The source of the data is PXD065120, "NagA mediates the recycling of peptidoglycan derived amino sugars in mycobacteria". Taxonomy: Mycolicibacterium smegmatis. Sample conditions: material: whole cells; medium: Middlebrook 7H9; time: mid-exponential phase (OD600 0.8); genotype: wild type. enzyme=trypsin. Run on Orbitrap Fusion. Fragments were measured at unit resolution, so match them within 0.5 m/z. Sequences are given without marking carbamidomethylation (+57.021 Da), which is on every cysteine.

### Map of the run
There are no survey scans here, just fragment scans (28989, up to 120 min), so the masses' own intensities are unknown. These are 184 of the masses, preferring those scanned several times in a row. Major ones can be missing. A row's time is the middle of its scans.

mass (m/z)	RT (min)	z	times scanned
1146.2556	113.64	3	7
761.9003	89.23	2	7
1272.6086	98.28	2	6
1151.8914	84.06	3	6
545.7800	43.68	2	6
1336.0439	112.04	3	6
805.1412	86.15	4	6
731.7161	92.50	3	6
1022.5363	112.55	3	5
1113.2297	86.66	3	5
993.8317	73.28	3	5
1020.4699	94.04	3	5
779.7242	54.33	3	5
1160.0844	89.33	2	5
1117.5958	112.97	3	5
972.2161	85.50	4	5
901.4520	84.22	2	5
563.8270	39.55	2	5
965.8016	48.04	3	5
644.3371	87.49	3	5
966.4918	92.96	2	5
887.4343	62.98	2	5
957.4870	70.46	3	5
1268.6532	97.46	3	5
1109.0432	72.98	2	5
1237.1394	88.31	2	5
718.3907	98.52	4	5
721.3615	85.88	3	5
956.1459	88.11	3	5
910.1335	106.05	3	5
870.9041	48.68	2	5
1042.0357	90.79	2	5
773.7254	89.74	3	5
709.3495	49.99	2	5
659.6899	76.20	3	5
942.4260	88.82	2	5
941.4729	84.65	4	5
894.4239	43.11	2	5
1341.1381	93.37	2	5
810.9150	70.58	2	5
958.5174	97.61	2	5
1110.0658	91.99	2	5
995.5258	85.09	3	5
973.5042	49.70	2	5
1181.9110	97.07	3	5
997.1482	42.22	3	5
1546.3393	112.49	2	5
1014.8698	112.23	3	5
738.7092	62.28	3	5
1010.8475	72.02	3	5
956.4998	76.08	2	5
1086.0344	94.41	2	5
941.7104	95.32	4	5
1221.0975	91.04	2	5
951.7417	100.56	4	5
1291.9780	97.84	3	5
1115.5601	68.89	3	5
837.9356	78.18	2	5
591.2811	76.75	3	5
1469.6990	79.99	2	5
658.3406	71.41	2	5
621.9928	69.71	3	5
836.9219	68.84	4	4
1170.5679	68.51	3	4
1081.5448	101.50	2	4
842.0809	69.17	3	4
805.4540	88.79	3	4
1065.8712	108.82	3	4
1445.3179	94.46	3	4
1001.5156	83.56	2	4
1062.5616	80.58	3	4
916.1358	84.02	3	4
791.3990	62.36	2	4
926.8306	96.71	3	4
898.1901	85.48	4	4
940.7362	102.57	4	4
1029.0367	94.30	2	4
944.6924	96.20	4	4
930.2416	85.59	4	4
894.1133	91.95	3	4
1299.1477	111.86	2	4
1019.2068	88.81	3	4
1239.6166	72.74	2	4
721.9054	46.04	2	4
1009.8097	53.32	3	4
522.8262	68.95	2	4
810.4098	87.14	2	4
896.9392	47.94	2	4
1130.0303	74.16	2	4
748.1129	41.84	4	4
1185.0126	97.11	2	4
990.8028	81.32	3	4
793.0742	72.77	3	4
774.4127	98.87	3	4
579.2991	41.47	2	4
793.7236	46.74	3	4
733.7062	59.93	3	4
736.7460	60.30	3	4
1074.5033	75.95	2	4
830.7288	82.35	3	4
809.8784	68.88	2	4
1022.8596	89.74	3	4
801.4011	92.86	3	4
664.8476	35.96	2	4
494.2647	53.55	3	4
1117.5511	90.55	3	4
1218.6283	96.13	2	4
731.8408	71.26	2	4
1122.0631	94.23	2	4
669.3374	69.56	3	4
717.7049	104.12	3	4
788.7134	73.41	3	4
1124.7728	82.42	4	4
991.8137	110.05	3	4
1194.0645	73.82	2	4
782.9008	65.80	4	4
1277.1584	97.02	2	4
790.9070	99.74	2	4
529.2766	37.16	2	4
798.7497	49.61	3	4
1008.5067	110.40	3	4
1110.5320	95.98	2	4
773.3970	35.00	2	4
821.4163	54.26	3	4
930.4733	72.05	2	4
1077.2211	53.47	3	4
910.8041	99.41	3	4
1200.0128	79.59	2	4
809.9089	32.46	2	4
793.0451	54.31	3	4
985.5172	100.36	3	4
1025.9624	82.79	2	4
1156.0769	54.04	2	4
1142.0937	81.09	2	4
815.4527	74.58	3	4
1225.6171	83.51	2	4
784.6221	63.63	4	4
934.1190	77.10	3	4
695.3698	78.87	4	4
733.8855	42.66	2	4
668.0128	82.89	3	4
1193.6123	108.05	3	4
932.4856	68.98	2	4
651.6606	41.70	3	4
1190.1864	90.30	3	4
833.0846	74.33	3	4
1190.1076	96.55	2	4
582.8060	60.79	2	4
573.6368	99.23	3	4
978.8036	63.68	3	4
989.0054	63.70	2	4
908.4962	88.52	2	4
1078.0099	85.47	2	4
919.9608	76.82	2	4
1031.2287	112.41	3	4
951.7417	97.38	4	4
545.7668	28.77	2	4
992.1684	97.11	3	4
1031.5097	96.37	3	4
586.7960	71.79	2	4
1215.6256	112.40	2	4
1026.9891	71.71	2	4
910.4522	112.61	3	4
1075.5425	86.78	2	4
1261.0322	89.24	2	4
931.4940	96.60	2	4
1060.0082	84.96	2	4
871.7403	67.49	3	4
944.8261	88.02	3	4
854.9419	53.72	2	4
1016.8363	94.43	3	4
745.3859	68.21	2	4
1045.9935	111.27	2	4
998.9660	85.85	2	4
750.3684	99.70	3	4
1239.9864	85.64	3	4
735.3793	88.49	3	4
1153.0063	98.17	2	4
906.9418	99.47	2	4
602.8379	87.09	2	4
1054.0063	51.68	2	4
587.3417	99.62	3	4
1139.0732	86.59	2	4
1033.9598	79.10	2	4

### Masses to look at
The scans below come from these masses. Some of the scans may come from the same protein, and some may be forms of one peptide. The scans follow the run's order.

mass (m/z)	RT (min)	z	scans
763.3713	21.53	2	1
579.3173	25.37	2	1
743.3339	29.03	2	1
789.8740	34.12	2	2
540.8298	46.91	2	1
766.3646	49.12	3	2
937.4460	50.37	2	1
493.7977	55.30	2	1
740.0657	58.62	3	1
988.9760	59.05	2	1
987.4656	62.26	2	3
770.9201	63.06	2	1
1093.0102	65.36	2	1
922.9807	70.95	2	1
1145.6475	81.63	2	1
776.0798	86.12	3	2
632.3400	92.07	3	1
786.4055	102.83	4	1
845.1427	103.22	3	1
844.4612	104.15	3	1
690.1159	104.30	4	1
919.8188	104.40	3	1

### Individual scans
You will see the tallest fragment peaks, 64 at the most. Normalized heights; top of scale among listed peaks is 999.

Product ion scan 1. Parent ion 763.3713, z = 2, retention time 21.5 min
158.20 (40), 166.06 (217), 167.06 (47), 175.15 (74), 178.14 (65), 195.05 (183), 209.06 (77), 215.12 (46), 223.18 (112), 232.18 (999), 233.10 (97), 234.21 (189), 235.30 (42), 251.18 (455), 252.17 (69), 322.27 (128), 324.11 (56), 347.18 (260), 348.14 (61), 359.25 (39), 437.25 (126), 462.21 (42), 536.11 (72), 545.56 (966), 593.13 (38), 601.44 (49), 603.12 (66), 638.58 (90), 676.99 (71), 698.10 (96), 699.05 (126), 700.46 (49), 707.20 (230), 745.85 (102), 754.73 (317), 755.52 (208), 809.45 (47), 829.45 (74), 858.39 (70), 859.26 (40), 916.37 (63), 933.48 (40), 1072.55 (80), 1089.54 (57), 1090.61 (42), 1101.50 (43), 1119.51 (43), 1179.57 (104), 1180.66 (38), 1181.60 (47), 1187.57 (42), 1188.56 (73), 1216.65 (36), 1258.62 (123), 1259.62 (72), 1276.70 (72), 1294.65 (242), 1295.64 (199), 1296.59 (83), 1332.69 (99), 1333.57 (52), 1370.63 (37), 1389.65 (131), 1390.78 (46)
Ranking: {"IHADGSVEVRDDGR": "very high, 98%"}
Protein: DNA gyrase subunit B (gyrB, A0QNE0)
Assigned peaks:
y1-17	158.20
y1	175.15
y2-17	215.12
a2	223.18
y2	232.18
b2	251.18
b3	322.27
y3	347.18
b4	437.25
y4	462.21
y10^2	545.56
y12^2	638.58
y13-18^2	698.10
y6-17	700.46
y13^2	707.20
precursor-18^2	754.73
b8	809.45
y7-17	829.45
y10-17	1072.55
y10	1089.54
y10+i	1090.61
b11	1179.57
b11+i	1180.66
y11-17	1187.57
y12-17	1258.62
y12-17+i	1259.62
b12-18	1276.70
b12	1294.65
b12+i	1295.64

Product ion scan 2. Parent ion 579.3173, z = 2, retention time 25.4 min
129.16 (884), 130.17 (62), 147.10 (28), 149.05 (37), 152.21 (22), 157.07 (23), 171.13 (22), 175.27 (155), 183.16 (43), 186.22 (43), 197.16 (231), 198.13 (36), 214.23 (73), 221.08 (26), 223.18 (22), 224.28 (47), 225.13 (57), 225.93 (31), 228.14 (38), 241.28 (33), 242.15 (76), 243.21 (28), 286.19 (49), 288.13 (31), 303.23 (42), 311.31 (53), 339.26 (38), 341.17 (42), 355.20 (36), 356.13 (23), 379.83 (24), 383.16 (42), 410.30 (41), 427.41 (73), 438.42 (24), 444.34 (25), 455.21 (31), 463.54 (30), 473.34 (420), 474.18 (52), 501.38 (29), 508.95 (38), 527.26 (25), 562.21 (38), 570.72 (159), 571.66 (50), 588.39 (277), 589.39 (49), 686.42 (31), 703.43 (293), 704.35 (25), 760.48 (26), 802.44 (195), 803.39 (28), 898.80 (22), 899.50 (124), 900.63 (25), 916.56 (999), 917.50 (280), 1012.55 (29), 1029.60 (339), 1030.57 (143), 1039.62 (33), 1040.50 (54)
Ranking: {"KINVDDGIQR": "very high, 99%"}
Protein: DNA gyrase subunit B (gyrB, A0QNE0)
Assigned peaks:
y1	175.27
a2	214.23
b2-18	224.28
y2	303.23
b3-17	339.26
a4	427.41
b4-17	438.42
y4	473.34
y4+i	474.18
precursor-18^2	570.72
y5	588.39
y5+i	589.39
y6-17	686.42
y6	703.43
y6+i	704.35
y7	802.44
y7+i	803.39
y8-17	899.50
y8-17+i	900.63
y8	916.56
y8+i	917.50
y9-17	1012.55
y9	1029.60
y9+i	1030.57

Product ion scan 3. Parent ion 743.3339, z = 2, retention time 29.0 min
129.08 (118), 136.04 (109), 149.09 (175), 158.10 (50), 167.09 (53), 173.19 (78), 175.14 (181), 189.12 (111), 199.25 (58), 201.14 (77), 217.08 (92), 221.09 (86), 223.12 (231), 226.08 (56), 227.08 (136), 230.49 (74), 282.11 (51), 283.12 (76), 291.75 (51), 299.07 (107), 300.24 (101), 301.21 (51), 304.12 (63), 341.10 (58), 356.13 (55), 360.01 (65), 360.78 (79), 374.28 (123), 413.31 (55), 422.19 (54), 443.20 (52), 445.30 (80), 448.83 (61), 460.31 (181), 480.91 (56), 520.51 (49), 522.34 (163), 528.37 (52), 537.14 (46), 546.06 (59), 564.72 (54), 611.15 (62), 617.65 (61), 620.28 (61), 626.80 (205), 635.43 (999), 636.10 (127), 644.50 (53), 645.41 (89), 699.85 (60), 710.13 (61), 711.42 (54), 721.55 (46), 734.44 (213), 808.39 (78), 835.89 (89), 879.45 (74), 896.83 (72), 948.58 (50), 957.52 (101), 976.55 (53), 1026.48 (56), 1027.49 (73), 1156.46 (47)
Ranking: {"SEPEFAYSDRER": "very high, 99%"}
Protein: DNA gyrase subunit B (gyrB, A0QNE0)
Assigned peaks:
imm. Y	136.04
y1-17	158.10
y1	175.14
a2	189.12
b2-18	199.25
b2	217.08
y2	304.12
y6^2	413.31
y7^2	448.83
y3	460.31
y8^2	522.34
y10^2	635.43
y5-17	645.41
y11^2	699.85
precursor-18^2	734.44
y6-17	808.39
y7-17	879.45

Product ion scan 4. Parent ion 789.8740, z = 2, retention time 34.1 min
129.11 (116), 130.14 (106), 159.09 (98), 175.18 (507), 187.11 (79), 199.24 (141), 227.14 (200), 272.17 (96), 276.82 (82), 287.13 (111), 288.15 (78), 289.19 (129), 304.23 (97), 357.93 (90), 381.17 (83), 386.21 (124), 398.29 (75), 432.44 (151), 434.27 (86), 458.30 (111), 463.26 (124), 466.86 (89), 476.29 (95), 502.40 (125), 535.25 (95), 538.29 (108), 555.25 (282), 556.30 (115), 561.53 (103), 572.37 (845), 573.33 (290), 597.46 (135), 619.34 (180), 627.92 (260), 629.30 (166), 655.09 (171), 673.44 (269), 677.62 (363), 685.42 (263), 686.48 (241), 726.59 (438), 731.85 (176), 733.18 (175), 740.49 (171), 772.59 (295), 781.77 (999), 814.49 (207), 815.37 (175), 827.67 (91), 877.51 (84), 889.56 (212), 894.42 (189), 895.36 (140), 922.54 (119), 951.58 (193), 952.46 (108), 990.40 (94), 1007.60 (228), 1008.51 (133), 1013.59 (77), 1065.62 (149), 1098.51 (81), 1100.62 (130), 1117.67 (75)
Ranking: {"VGNDQNHELPWRN": "very high, 99%"}
Protein: Pantothenate synthetase (panC, A0R580)
Assigned peaks:
a2	129.11
imm. W	159.09
y2-17	272.17
y2	289.19
b4	386.21
y3-17	458.30
y7^2	476.29
y4	572.37
y4+i	573.33
y9^2	597.46
y10^2	655.09
y5	685.42
y12^2	740.49
precursor-17^2	781.77
y6	814.49
b8	894.42
y7	951.58
y7+i	952.46
b9-17	990.40
b9	1007.60
b9+i	1008.51
y8	1065.62

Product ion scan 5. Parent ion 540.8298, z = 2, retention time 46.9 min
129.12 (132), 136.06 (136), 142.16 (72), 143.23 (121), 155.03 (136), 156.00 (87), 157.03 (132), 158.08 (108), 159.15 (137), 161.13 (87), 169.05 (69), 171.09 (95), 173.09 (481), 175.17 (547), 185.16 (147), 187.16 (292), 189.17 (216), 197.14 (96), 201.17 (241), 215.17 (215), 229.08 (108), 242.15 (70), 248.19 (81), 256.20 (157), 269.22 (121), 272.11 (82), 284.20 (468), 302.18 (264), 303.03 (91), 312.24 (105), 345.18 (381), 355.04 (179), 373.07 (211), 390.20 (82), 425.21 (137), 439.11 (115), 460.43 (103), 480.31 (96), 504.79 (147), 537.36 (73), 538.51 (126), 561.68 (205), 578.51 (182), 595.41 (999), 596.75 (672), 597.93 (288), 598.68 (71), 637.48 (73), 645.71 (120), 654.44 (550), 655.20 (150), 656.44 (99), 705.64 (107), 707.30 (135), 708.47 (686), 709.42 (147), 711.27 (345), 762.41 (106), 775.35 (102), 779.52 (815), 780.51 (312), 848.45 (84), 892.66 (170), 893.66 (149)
Ranking: {"STIALGILHR": "very high, 99%"}
Protein: Phosphate acetyltransferase (pta, I7FWZ7)
Assigned peaks:
a2	161.13
b2-18	171.09
y1	175.17
b2	189.17
b3-18	284.20
b3	302.18
y2	312.24
y3	425.21
y4	538.51
y5	595.41
y6	708.47
y6+i	709.42
y7	779.52
y7+i	780.51
y8	892.66

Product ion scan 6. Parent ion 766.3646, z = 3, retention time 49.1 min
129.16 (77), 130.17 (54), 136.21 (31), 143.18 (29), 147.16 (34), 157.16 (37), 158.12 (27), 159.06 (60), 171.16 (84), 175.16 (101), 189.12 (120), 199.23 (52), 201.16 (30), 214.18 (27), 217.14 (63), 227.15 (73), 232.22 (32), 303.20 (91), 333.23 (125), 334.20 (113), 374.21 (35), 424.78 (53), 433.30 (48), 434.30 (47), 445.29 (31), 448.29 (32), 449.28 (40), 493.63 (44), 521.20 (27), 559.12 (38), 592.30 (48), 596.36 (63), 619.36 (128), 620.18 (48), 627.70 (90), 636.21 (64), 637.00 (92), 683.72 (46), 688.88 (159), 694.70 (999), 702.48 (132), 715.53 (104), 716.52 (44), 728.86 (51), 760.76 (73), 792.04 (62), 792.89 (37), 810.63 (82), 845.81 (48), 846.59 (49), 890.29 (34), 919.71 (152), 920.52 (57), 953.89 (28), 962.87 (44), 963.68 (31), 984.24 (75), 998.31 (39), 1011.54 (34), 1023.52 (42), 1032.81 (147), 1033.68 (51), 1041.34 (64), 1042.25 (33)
Ranking: {"SEPEFAYSDRERDGLLEAGR": "high, 90%"}
Protein: DNA gyrase subunit B (gyrB, A0QNE0)
Assigned peaks:
imm. Y	136.21
y1-18	157.16
y1	175.16
a2	189.12
y2-18	214.18
b2	217.14
y2	232.22
y3	303.20
y16^3	619.36
y11-18^2 or y11-17^2	627.70
y18^3	694.70
y7	715.53
y7+i	716.52
b13^2	792.04

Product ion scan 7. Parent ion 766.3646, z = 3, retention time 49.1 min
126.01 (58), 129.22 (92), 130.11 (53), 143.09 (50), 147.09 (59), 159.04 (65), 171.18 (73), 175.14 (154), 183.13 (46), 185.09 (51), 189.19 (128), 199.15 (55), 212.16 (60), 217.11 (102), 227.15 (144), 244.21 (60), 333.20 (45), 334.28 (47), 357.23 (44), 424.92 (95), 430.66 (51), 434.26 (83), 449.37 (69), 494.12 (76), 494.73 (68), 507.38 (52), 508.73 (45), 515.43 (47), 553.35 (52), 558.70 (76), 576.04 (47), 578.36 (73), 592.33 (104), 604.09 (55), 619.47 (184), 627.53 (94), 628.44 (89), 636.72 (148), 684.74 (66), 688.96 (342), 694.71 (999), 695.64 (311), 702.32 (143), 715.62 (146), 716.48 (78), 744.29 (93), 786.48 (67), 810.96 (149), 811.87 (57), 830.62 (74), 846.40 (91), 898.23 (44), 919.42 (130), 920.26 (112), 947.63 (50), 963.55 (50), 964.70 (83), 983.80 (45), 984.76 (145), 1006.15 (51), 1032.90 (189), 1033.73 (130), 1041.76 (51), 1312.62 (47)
Same precursor as scan 6 and at about the same time. Recurring here: that scan's b2, y1, y7 and y18^3.
Ranking: {"SEPEFAYSDRERDGLLEAGR": "high, 90%"}
Protein: DNA gyrase subunit B (gyrB, A0QNE0)
Assigned peaks:
y1	175.14
a2	189.19
b2-18	199.15
b2	217.11
y11^3	424.92
y11-18^2	627.53
y11^2	636.72
y18^3	694.71
y7	715.62
y7+i	716.48
y8	830.62
y16-18^2 or y16-17^2	919.42

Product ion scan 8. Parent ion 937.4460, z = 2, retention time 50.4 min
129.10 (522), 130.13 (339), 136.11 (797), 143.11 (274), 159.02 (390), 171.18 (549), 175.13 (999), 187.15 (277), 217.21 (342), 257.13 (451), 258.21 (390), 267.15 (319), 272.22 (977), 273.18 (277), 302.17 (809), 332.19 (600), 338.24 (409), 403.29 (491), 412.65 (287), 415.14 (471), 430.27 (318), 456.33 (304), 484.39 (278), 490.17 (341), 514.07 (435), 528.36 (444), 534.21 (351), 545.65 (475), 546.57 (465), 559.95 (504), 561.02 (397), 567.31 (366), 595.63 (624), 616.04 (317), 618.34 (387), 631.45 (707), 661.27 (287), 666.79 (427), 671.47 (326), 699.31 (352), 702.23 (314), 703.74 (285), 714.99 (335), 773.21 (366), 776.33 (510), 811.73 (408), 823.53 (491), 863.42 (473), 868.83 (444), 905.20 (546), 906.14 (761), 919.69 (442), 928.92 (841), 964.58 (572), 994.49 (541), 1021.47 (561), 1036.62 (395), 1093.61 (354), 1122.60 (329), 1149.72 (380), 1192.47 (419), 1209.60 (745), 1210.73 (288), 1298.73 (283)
Ranking: {"VAMLSYSTGTSGTGADVEK": "very high, 99%"}
Protein: Phosphate acetyltransferase (pta, I7FWZ7)
Assigned peaks:
y1-18	129.10
imm. Y	136.11
a2	143.11
b2	171.18
b3	302.17
b4	415.14
b5-18	484.39
y4	490.17
y6	618.34
y8	776.33
y9	863.42
y10	964.58
y11	1021.47
y12	1122.60
y13	1209.60
y13+i	1210.73

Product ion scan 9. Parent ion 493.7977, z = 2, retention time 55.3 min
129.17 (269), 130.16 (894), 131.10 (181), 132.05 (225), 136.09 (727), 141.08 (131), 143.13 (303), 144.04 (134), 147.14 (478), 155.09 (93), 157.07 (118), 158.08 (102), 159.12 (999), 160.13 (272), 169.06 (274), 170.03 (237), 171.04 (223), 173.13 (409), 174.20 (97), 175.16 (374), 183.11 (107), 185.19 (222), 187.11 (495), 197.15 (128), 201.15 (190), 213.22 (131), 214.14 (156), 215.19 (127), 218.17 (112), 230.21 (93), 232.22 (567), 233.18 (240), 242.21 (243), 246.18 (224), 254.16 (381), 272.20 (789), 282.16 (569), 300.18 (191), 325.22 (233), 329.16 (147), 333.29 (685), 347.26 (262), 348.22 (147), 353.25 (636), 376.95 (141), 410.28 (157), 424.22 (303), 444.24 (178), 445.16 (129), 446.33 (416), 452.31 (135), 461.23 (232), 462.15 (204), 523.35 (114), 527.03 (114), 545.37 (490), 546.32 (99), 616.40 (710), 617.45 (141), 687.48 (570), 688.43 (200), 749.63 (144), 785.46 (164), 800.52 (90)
Ranking: {"EGLAAVISVK": "very high, 99%"}
Protein: DNA gyrase subunit B (gyrB, A0QNE0)
Assigned peaks:
y1-18	129.17
y1	147.14
a2	159.12
b2-18	169.06
b2	187.11
y2	246.18
a3	272.20
b3-18	282.16
b3	300.18
y3	333.29
b4-18	353.25
b5-18	424.22
y4	446.33
b6-18	523.35
y5	545.37
y5+i	546.32
y6	616.40
y6+i	617.45
y7	687.48
y7+i	688.43
y8	800.52

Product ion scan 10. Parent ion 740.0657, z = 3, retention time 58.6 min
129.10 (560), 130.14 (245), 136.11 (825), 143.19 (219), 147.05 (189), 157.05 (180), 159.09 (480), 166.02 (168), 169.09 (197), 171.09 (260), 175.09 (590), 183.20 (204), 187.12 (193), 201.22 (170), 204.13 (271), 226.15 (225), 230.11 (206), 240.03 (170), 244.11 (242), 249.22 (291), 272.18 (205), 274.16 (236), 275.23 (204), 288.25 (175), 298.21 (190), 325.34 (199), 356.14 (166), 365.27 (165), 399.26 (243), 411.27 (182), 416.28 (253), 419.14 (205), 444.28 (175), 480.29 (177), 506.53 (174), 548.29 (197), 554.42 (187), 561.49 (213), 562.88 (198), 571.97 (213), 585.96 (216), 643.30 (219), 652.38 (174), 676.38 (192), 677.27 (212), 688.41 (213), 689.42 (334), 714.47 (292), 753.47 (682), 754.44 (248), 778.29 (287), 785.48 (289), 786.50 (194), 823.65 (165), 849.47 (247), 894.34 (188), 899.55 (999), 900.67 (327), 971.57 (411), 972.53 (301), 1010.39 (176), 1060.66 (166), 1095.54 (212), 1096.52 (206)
Ranking: {"YLDKDQREQAGALSAALLAGK": "very high, 99%"}
Protein: Pantothenate synthetase (panC, A0R580)
Assigned peaks:
y1-18	129.10
imm. Y	136.11
y1	147.05
y2-17	187.12
y2	204.13
a2	249.22
y6-18	554.42
y13^2	585.96
y7	643.30
b12^2	688.41
y11 or y19^2	971.57

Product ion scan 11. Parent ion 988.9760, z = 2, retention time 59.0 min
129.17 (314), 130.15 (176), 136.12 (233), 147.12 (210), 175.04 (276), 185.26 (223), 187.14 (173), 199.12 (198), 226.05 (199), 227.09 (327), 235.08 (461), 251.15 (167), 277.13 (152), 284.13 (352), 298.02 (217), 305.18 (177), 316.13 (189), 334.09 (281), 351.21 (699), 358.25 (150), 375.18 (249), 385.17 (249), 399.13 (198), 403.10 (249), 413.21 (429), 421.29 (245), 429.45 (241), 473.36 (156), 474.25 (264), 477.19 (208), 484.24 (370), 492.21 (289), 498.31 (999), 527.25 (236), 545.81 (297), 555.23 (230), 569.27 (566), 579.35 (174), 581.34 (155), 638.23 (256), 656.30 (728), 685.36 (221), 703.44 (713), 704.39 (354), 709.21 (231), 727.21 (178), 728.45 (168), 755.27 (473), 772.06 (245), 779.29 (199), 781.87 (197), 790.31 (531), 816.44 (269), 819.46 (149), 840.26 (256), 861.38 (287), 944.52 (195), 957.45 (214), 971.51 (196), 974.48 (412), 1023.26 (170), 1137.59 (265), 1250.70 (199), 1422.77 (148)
Ranking: {"PEGEAATAIYIASPEGDTGK": "very high, 99%"}
Protein: Phosphate acetyltransferase (pta, I7FWZ7)
Assigned peaks:
y1-18	129.17
imm. Y	136.12
y1	147.12
y2-17	187.14
a2	199.12
b2	227.09
b3	284.13
y3	305.18
a4	385.17
y4-17	403.10
b4	413.21
y5	477.19
b5	484.24
a6	527.25
b6	555.23
y11^2	569.27
b7-18	638.23
b7	656.30
y7-18	685.36
y7	703.44
y7+i	704.39
b8	727.21
y8	790.31
y9	861.38
y10-17	957.45
y10	974.48
y11	1137.59
y12	1250.70
y14	1422.77

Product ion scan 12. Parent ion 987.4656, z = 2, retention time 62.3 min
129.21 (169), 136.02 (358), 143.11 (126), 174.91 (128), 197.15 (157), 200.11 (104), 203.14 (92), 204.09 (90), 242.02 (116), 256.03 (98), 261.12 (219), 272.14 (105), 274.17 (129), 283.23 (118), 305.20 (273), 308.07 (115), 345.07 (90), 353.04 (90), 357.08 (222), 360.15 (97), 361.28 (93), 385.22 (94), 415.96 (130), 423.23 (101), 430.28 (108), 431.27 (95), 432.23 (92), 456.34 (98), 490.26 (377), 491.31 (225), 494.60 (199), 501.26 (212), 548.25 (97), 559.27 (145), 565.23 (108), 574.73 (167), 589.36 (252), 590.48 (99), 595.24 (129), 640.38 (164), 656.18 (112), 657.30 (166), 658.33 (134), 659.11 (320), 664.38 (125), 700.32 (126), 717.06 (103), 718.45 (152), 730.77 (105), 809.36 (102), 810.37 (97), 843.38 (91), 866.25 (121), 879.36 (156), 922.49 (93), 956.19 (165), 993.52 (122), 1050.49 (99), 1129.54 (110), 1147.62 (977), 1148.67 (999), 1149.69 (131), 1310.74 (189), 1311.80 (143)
Ranking: {"AAVDSGYYPGQFQVGQTGK at M+1": "high, 90%"}
Protein: Electron transfer flavoprotein alpha-subunit (etfA, I7FZT6)
Assigned peaks:
y1-18	129.21
imm. Y	136.02
b2	143.11
b3	242.02
y3	305.20
b4	357.08
y5	490.26
b6	501.26
y6	589.36
y6+i	590.48
b7	664.38
b8-18	809.36
y11-17	1129.54

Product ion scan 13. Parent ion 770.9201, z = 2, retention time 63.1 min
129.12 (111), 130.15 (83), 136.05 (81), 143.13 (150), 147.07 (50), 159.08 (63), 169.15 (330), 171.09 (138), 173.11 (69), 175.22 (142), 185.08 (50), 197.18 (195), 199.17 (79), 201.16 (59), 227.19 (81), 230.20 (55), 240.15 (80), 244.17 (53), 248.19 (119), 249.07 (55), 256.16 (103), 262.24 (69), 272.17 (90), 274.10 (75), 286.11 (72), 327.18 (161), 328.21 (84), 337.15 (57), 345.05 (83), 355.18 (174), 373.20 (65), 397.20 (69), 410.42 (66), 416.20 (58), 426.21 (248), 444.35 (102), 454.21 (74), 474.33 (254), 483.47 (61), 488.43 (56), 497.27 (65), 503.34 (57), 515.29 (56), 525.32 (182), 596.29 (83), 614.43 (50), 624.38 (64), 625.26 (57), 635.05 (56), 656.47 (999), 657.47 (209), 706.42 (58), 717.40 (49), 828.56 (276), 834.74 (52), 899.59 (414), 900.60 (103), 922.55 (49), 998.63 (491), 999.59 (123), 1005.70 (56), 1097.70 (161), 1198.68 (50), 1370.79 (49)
Ranking: {"AVDGTVVAGDPALLSR": "very high, 99%"}
Protein: Phosphate acetyltransferase (pta, I7FWZ7)
Assigned peaks:
a2	143.13
b2	171.09
y1	175.22
y2-18	244.17
y2	262.24
b3	286.11
a5	416.20
b5-18	426.21
b5	444.35
y4	488.43
a6	515.29
b6-18	525.32
a7	614.43
b7-18	624.38
y6	656.47
y6+i	657.47
y8	828.56
y9	899.59
y9+i	900.60
y10	998.63
y10+i	999.59
y11	1097.70
y12	1198.68
y14	1370.79

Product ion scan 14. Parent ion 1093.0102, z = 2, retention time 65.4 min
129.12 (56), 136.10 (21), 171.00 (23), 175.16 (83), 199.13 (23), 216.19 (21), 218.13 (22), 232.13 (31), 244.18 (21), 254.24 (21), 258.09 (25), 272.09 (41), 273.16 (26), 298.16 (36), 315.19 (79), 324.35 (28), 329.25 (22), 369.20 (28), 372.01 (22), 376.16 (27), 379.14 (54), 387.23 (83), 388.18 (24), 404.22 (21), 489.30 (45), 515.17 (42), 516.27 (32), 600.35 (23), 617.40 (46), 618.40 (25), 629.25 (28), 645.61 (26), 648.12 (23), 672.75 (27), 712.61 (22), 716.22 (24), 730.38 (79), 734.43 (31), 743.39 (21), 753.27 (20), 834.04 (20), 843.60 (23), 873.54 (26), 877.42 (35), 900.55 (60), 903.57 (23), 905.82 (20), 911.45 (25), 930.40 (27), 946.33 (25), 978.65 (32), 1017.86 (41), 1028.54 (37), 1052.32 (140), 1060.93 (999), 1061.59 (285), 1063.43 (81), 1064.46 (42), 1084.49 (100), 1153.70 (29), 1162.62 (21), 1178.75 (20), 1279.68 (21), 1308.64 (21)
Ranking: {"ICNEQLQHWFEANPAEAK": "high, 90%"}
Protein: DNA gyrase subunit B (gyrB, A0QNE0)
Assigned peaks:
y1-18	129.12
y2	218.13
y3-18	329.25
a4	489.30
y5	515.17
a5	617.40
y6	629.25
a6	730.38
y10	1162.62

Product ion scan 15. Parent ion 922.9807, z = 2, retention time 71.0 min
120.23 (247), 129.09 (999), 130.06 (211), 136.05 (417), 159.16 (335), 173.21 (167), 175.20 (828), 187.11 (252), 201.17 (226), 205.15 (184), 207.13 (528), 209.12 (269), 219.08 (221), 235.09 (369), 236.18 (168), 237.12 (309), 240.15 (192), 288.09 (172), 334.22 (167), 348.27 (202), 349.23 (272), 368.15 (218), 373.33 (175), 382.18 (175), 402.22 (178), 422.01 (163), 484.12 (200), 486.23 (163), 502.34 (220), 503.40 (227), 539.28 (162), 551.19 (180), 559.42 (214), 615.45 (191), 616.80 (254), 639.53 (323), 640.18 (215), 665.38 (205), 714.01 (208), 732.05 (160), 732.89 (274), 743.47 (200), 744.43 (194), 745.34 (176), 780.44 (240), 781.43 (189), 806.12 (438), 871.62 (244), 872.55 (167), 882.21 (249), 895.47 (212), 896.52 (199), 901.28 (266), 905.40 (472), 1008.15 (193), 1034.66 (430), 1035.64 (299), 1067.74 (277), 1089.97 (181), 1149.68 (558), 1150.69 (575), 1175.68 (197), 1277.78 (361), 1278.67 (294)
Ranking: {"AYFGEKDYQQLTLLR": "very high, 99%"}
Protein: Pantothenate synthetase (panC, A0R580)
Assigned peaks:
imm. F	120.23
imm. Y	136.05
y1	175.20
a2	207.13
b2	235.09
b3	382.18
y4	502.34
y5	615.45
y10^2	639.53
y6	743.47
y13^2	806.12
y7	871.62
y7+i	872.55
y8	1034.66
y8+i	1035.64
y9	1149.68
y10	1277.78
y10+i	1278.67

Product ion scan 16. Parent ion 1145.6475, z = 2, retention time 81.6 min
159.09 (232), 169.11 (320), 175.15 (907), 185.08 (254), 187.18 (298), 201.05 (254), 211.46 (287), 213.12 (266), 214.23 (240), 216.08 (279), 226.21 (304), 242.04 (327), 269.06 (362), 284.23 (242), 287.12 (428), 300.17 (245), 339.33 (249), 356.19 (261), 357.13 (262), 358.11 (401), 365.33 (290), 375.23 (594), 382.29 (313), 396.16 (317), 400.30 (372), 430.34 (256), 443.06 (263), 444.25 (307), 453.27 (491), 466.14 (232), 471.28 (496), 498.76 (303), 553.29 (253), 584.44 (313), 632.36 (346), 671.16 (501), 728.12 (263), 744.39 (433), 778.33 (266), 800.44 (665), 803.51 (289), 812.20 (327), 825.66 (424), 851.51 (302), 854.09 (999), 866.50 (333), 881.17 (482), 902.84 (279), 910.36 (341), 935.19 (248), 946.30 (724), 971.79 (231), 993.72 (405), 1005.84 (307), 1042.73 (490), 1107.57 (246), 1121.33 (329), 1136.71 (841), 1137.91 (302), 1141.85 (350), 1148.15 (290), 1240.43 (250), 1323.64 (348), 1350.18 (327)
Ranking: {"SAGAIAIGPVLQGLNKPVNDLSR": "very high, 99%"}
Protein: Phosphate acetyltransferase (pta, I7FWZ7)
Assigned peaks:
b2	159.09
y1	175.15
b3	216.08
b4-18	269.06
b4	287.12
y3	375.23
b5-18	382.29
b5	400.30
b6-18	453.27
b6	471.28
b7	584.44
y12^2	671.16
y7	800.44
y15^2	825.66
y16^2	854.09
y18^2	946.30
y9	1042.73
precursor-18^2	1136.71

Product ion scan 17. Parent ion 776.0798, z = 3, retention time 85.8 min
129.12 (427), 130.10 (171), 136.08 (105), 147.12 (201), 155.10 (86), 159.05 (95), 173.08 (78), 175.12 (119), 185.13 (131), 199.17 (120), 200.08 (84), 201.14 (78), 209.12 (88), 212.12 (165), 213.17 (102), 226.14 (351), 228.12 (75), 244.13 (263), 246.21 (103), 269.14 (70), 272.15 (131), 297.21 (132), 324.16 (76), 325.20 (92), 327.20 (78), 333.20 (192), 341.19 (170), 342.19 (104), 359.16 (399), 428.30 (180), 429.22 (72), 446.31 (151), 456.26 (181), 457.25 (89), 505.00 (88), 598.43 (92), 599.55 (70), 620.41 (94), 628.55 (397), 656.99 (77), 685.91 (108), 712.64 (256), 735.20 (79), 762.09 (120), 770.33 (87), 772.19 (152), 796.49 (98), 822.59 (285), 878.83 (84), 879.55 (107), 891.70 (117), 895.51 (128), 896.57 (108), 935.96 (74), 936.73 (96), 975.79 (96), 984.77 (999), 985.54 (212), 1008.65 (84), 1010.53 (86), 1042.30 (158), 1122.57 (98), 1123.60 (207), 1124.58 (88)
Relative to scan 9, the neutral mass is about 1339.64 Da heavier. The peaks in common include scan 9's y1, y2, y3 and y4.
Ranking: {"DKDPNLTGDDIREGLAAVISVK": "very high, 99%"}
Protein: DNA gyrase subunit B (gyrB, A0QNE0)
Assigned peaks:
y1-18	129.12
y1	147.12
b2-18	226.14
y2-18	228.12
b2	244.13
y2	246.21
y3	333.20
b3-18	341.19
b3	359.16
y4	446.31
b4	456.26
y6-18	598.43
y12^2	628.55
y19^3	656.99
y13^2	685.91
precursor-18^3	770.33
y15^2	772.19
y16^2	822.59
b17^2	891.70
y18^2	935.96
y19^2	984.77
y20^2	1042.30

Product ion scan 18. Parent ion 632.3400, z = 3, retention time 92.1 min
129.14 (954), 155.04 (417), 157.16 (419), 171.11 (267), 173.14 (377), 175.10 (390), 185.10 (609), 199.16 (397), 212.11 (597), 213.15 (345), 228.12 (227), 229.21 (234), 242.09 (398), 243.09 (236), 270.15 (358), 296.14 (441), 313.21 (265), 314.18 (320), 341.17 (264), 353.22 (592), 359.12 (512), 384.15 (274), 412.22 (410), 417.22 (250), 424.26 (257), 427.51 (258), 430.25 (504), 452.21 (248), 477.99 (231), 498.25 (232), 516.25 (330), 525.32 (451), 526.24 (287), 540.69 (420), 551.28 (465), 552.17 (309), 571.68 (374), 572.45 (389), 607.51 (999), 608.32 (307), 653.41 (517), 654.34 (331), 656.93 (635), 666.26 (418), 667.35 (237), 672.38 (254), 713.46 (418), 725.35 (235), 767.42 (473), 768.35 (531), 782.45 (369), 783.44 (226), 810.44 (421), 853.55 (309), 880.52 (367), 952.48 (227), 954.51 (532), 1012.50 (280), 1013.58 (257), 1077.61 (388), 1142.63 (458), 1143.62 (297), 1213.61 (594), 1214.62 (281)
Ranking: {"EALGVLVAGMTAEHVLER": "very high, 99%"}
Protein: Phosphate acetyltransferase (pta, I7FWZ7)
Assigned peaks:
y1-18	157.16
a2	173.14
y1	175.10
b3-18	296.14
b3	314.18
b4-18	353.22
y3	417.22
y7^2	427.51
b5-18	452.21
y8^2	477.99
y4-18	498.25
y4	516.25
y10^2	571.68
y11^2	607.51
y5	653.41
y12^2	656.93
y13^2	713.46
y6	782.45
y6+i	783.44
b9	810.44
y7	853.55
y8	954.51
y10	1142.63
y10+i	1143.62
y11	1213.61
y11+i	1214.62

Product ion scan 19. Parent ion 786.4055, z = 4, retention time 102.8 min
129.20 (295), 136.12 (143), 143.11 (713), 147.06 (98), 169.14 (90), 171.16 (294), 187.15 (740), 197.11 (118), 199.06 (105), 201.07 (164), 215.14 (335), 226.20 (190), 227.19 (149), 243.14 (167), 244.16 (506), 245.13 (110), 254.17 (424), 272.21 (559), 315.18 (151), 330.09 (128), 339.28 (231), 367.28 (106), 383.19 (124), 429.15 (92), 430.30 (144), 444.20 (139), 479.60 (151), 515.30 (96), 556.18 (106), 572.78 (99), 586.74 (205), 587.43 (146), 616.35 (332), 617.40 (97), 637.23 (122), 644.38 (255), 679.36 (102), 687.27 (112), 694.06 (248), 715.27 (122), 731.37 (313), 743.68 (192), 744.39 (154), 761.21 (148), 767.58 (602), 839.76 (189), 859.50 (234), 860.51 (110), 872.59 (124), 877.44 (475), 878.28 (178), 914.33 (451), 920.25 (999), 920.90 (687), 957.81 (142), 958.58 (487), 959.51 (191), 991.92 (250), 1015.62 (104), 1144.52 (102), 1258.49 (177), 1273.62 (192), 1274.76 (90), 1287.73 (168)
Ranking: {"GLTIELTDERVTAEEVVDDVVKDTAEAPK": "very high, 99%"}
Protein: DNA gyrase subunit B (gyrB, A0QNE0)
Assigned peaks:
a2	143.11
y1	147.06
b2	171.16
y2-18	226.20
y2	244.16
b3-18	254.17
b3	272.21
y3	315.18
b4-18	367.28
y8^2	430.30
y4	444.20
y5	515.30
y6	616.35
y6+i	617.40
y12^2	644.38
y13^2	694.06
y7	731.37
y14^2	743.68
y21^3	767.58
y23^3	839.76
y8	859.50
y8+i	860.51
y16^2	872.59
y24^3	877.44
y9	958.58
y9+i	959.51
y12	1287.73

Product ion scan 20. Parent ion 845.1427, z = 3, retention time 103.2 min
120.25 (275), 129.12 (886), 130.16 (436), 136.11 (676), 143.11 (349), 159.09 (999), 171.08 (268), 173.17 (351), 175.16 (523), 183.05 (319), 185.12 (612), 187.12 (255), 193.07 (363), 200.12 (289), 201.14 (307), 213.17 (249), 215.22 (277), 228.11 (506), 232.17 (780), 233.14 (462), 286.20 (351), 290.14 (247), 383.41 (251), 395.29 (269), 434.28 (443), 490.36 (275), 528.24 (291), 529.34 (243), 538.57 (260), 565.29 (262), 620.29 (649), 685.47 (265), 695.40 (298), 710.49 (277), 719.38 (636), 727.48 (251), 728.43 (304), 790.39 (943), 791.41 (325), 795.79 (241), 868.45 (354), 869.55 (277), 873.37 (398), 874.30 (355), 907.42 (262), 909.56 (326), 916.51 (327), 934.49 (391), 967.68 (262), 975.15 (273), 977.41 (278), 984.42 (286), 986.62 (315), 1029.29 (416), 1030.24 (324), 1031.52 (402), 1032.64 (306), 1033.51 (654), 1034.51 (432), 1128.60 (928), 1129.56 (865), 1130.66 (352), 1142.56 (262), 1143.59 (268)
Ranking: {"LVDGLGLKLPIIATPYGTFETASR at M+1": "high, 90%"}
Protein: Phosphate acetyltransferase (pta, I7FWZ7)
Assigned peaks:
imm. F	120.25
imm. Y	136.11
y1	175.16
a2	185.12
b2	213.17
y4	434.28
y6	710.49
y8	868.45
b9	909.56
y9	1031.52
y9+i	1032.64
y10	1128.60

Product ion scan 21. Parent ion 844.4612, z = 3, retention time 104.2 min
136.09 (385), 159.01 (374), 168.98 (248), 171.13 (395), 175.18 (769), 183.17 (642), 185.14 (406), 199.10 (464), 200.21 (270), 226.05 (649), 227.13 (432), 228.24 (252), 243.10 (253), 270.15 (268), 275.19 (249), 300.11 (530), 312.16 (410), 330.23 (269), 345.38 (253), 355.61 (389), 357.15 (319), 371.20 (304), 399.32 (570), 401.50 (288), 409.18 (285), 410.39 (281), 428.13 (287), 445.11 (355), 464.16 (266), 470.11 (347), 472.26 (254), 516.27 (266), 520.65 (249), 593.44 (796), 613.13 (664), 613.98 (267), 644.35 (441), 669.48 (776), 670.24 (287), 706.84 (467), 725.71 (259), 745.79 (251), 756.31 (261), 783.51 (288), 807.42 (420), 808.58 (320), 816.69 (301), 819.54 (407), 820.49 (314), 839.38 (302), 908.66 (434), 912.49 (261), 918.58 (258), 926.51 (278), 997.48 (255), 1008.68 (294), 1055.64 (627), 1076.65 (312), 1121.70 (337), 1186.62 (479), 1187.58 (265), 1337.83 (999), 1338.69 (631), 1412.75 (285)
Ranking: {"LRLPIPEVTTPQMFTYQLLDR": "very high, 99%"}
Protein: Phosphate acetyltransferase (pta, I7FWZ7)
Assigned peaks:
imm. Y	136.09
y1	175.18
b2	270.15
y4	516.27
b5	593.44
y5	644.35
y11^2	706.84
y6	807.42
b7	819.54
y7	908.66
y15-18^2	912.49
b8	918.58
b17^2	1008.68
y8	1055.64
b19^2	1121.70
y9	1186.62
y9+i	1187.58

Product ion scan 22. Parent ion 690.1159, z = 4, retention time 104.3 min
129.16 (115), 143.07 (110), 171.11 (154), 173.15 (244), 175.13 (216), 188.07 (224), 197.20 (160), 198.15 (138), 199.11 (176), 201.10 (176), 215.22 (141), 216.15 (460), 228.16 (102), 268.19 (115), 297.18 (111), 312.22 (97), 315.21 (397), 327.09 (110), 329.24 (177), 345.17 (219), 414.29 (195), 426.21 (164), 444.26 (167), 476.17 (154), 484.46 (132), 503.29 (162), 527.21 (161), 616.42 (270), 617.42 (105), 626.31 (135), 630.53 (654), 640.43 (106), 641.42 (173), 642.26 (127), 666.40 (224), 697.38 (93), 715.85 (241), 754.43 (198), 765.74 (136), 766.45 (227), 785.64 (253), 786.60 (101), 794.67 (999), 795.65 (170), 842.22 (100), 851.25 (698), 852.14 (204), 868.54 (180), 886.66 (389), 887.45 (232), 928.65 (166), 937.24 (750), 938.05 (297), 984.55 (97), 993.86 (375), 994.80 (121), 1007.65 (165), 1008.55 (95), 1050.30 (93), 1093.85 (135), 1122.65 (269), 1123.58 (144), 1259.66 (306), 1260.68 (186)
Ranking: {"NTEVQSIITALGTGIHDEFDISKLR": "very high, 99%"}
Protein: DNA gyrase subunit B (gyrB, A0QNE0)
Assigned peaks:
y1	175.13
a2	188.07
b2-17	199.11
b2	216.15
b3-18	327.09
b3	345.17
b4-18	426.21
b4	444.26
y4	503.29
y5	616.42
y5+i	617.42
y10^2	630.53
y12^2	715.85
b7-18	754.43
y14^2	794.67
y15^2	851.25
y16^2	886.66
y17^2	937.24
y18^2	993.86
y8	1007.65
y8+i	1008.55
y19^2	1050.30
y20^2	1093.85
y9	1122.65
y9+i	1123.58
y10	1259.66
y10+i	1260.68

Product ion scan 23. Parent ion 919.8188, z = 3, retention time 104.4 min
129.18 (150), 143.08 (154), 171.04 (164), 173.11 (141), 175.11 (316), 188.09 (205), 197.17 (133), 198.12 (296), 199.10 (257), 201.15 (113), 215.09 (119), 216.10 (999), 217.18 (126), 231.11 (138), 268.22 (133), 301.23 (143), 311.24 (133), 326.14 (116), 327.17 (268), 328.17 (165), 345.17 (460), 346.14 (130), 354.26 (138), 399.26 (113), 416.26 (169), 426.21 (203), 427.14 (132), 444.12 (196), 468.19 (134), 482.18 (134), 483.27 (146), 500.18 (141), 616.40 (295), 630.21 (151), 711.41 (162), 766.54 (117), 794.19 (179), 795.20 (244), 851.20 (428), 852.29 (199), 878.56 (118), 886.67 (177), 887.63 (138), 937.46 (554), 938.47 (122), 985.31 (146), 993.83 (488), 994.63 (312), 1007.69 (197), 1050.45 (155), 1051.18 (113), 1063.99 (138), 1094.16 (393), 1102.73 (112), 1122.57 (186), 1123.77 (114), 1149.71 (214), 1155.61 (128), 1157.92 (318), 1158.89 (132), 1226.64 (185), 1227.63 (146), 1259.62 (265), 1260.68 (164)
The same neutral mass as scan 22, at another charge and at about the same time. The peaks in common include that scan's y5, y8, y9, y10, y15^2, y16^2, y17^2 and y18^2.
Ranking: {"NTEVQSIITALGTGIHDEFDISKLR": "very high, 99%"}
Protein: DNA gyrase subunit B (gyrB, A0QNE0)
Assigned peaks:
y1	175.11
a2	188.09
b2-18	198.12
b2	216.10
b3-18	327.17
b3	345.17
y3-17	399.26
y3	416.26
b4-18	426.21
b4	444.12
y5	616.40
y15^2	851.20
y7	878.56
y16^2	886.67
y17^2	937.46
y18^2	993.83
y8	1007.69
y9	1122.57
y21^2	1157.92
b23-18^2	1226.64
y10	1259.62
y10+i	1260.68

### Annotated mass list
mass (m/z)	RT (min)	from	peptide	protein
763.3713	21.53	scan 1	IHADGSVEVRDDGR	gyrB
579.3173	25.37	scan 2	KINVDDGIQR	gyrB
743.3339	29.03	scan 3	SEPEFAYSDRER	gyrB
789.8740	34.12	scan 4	VGNDQNHELPWRN	panC
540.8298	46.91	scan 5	STIALGILHR	pta
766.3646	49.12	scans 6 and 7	SEPEFAYSDRERDGLLEAGR	gyrB
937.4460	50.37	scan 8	VAMLSYSTGTSGTGADVEK	pta
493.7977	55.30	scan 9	EGLAAVISVK	gyrB
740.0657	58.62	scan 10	YLDKDQREQAGALSAALLAGK	panC
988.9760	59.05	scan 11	PEGEAATAIYIASPEGDTGK	pta
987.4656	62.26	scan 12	AAVDSGYYPGQFQVGQTGK at M+1	etfA
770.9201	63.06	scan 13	AVDGTVVAGDPALLSR	pta
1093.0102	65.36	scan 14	ICNEQLQHWFEANPAEAK	gyrB
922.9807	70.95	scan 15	AYFGEKDYQQLTLLR	panC
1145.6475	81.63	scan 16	SAGAIAIGPVLQGLNKPVNDLSR	pta
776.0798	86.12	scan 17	DKDPNLTGDDIREGLAAVISVK	gyrB
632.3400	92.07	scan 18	EALGVLVAGMTAEHVLER	pta
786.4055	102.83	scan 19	GLTIELTDERVTAEEVVDDVVKDTAEAPK	gyrB
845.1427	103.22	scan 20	LVDGLGLKLPIIATPYGTFETASR at M+1	pta
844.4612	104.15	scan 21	LRLPIPEVTTPQMFTYQLLDR	pta
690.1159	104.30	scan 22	NTEVQSIITALGTGIHDEFDISKLR	gyrB
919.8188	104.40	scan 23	NTEVQSIITALGTGIHDEFDISKLR	gyrB

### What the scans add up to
- Scans 1, 2, 3, 6, 7, 9, 14, 17, 19, 22 and 23: 9 peptides of DNA gyrase subunit B (gyrB, A0QNE0). These scans cover residues 69-82, 203-231, 340-361, 387-404, 499-523, 576-595 and 600-609 of its 675 residues.
- Scans 4, 10 and 15: 3 peptides of Pantothenate synthetase (panC, A0R580). These scans cover residues 158-172, 204-224 and 302-314 of its 314 residues.
- Scans 5, 8, 11, 13, 16, 18, 20 and 21: 8 peptides of Phosphate acetyltransferase (pta, I7FWZ7). These scans cover residues 2-31, 214-247, 297-320, 356-376, 564-582 and 648-670 of its 692 residues.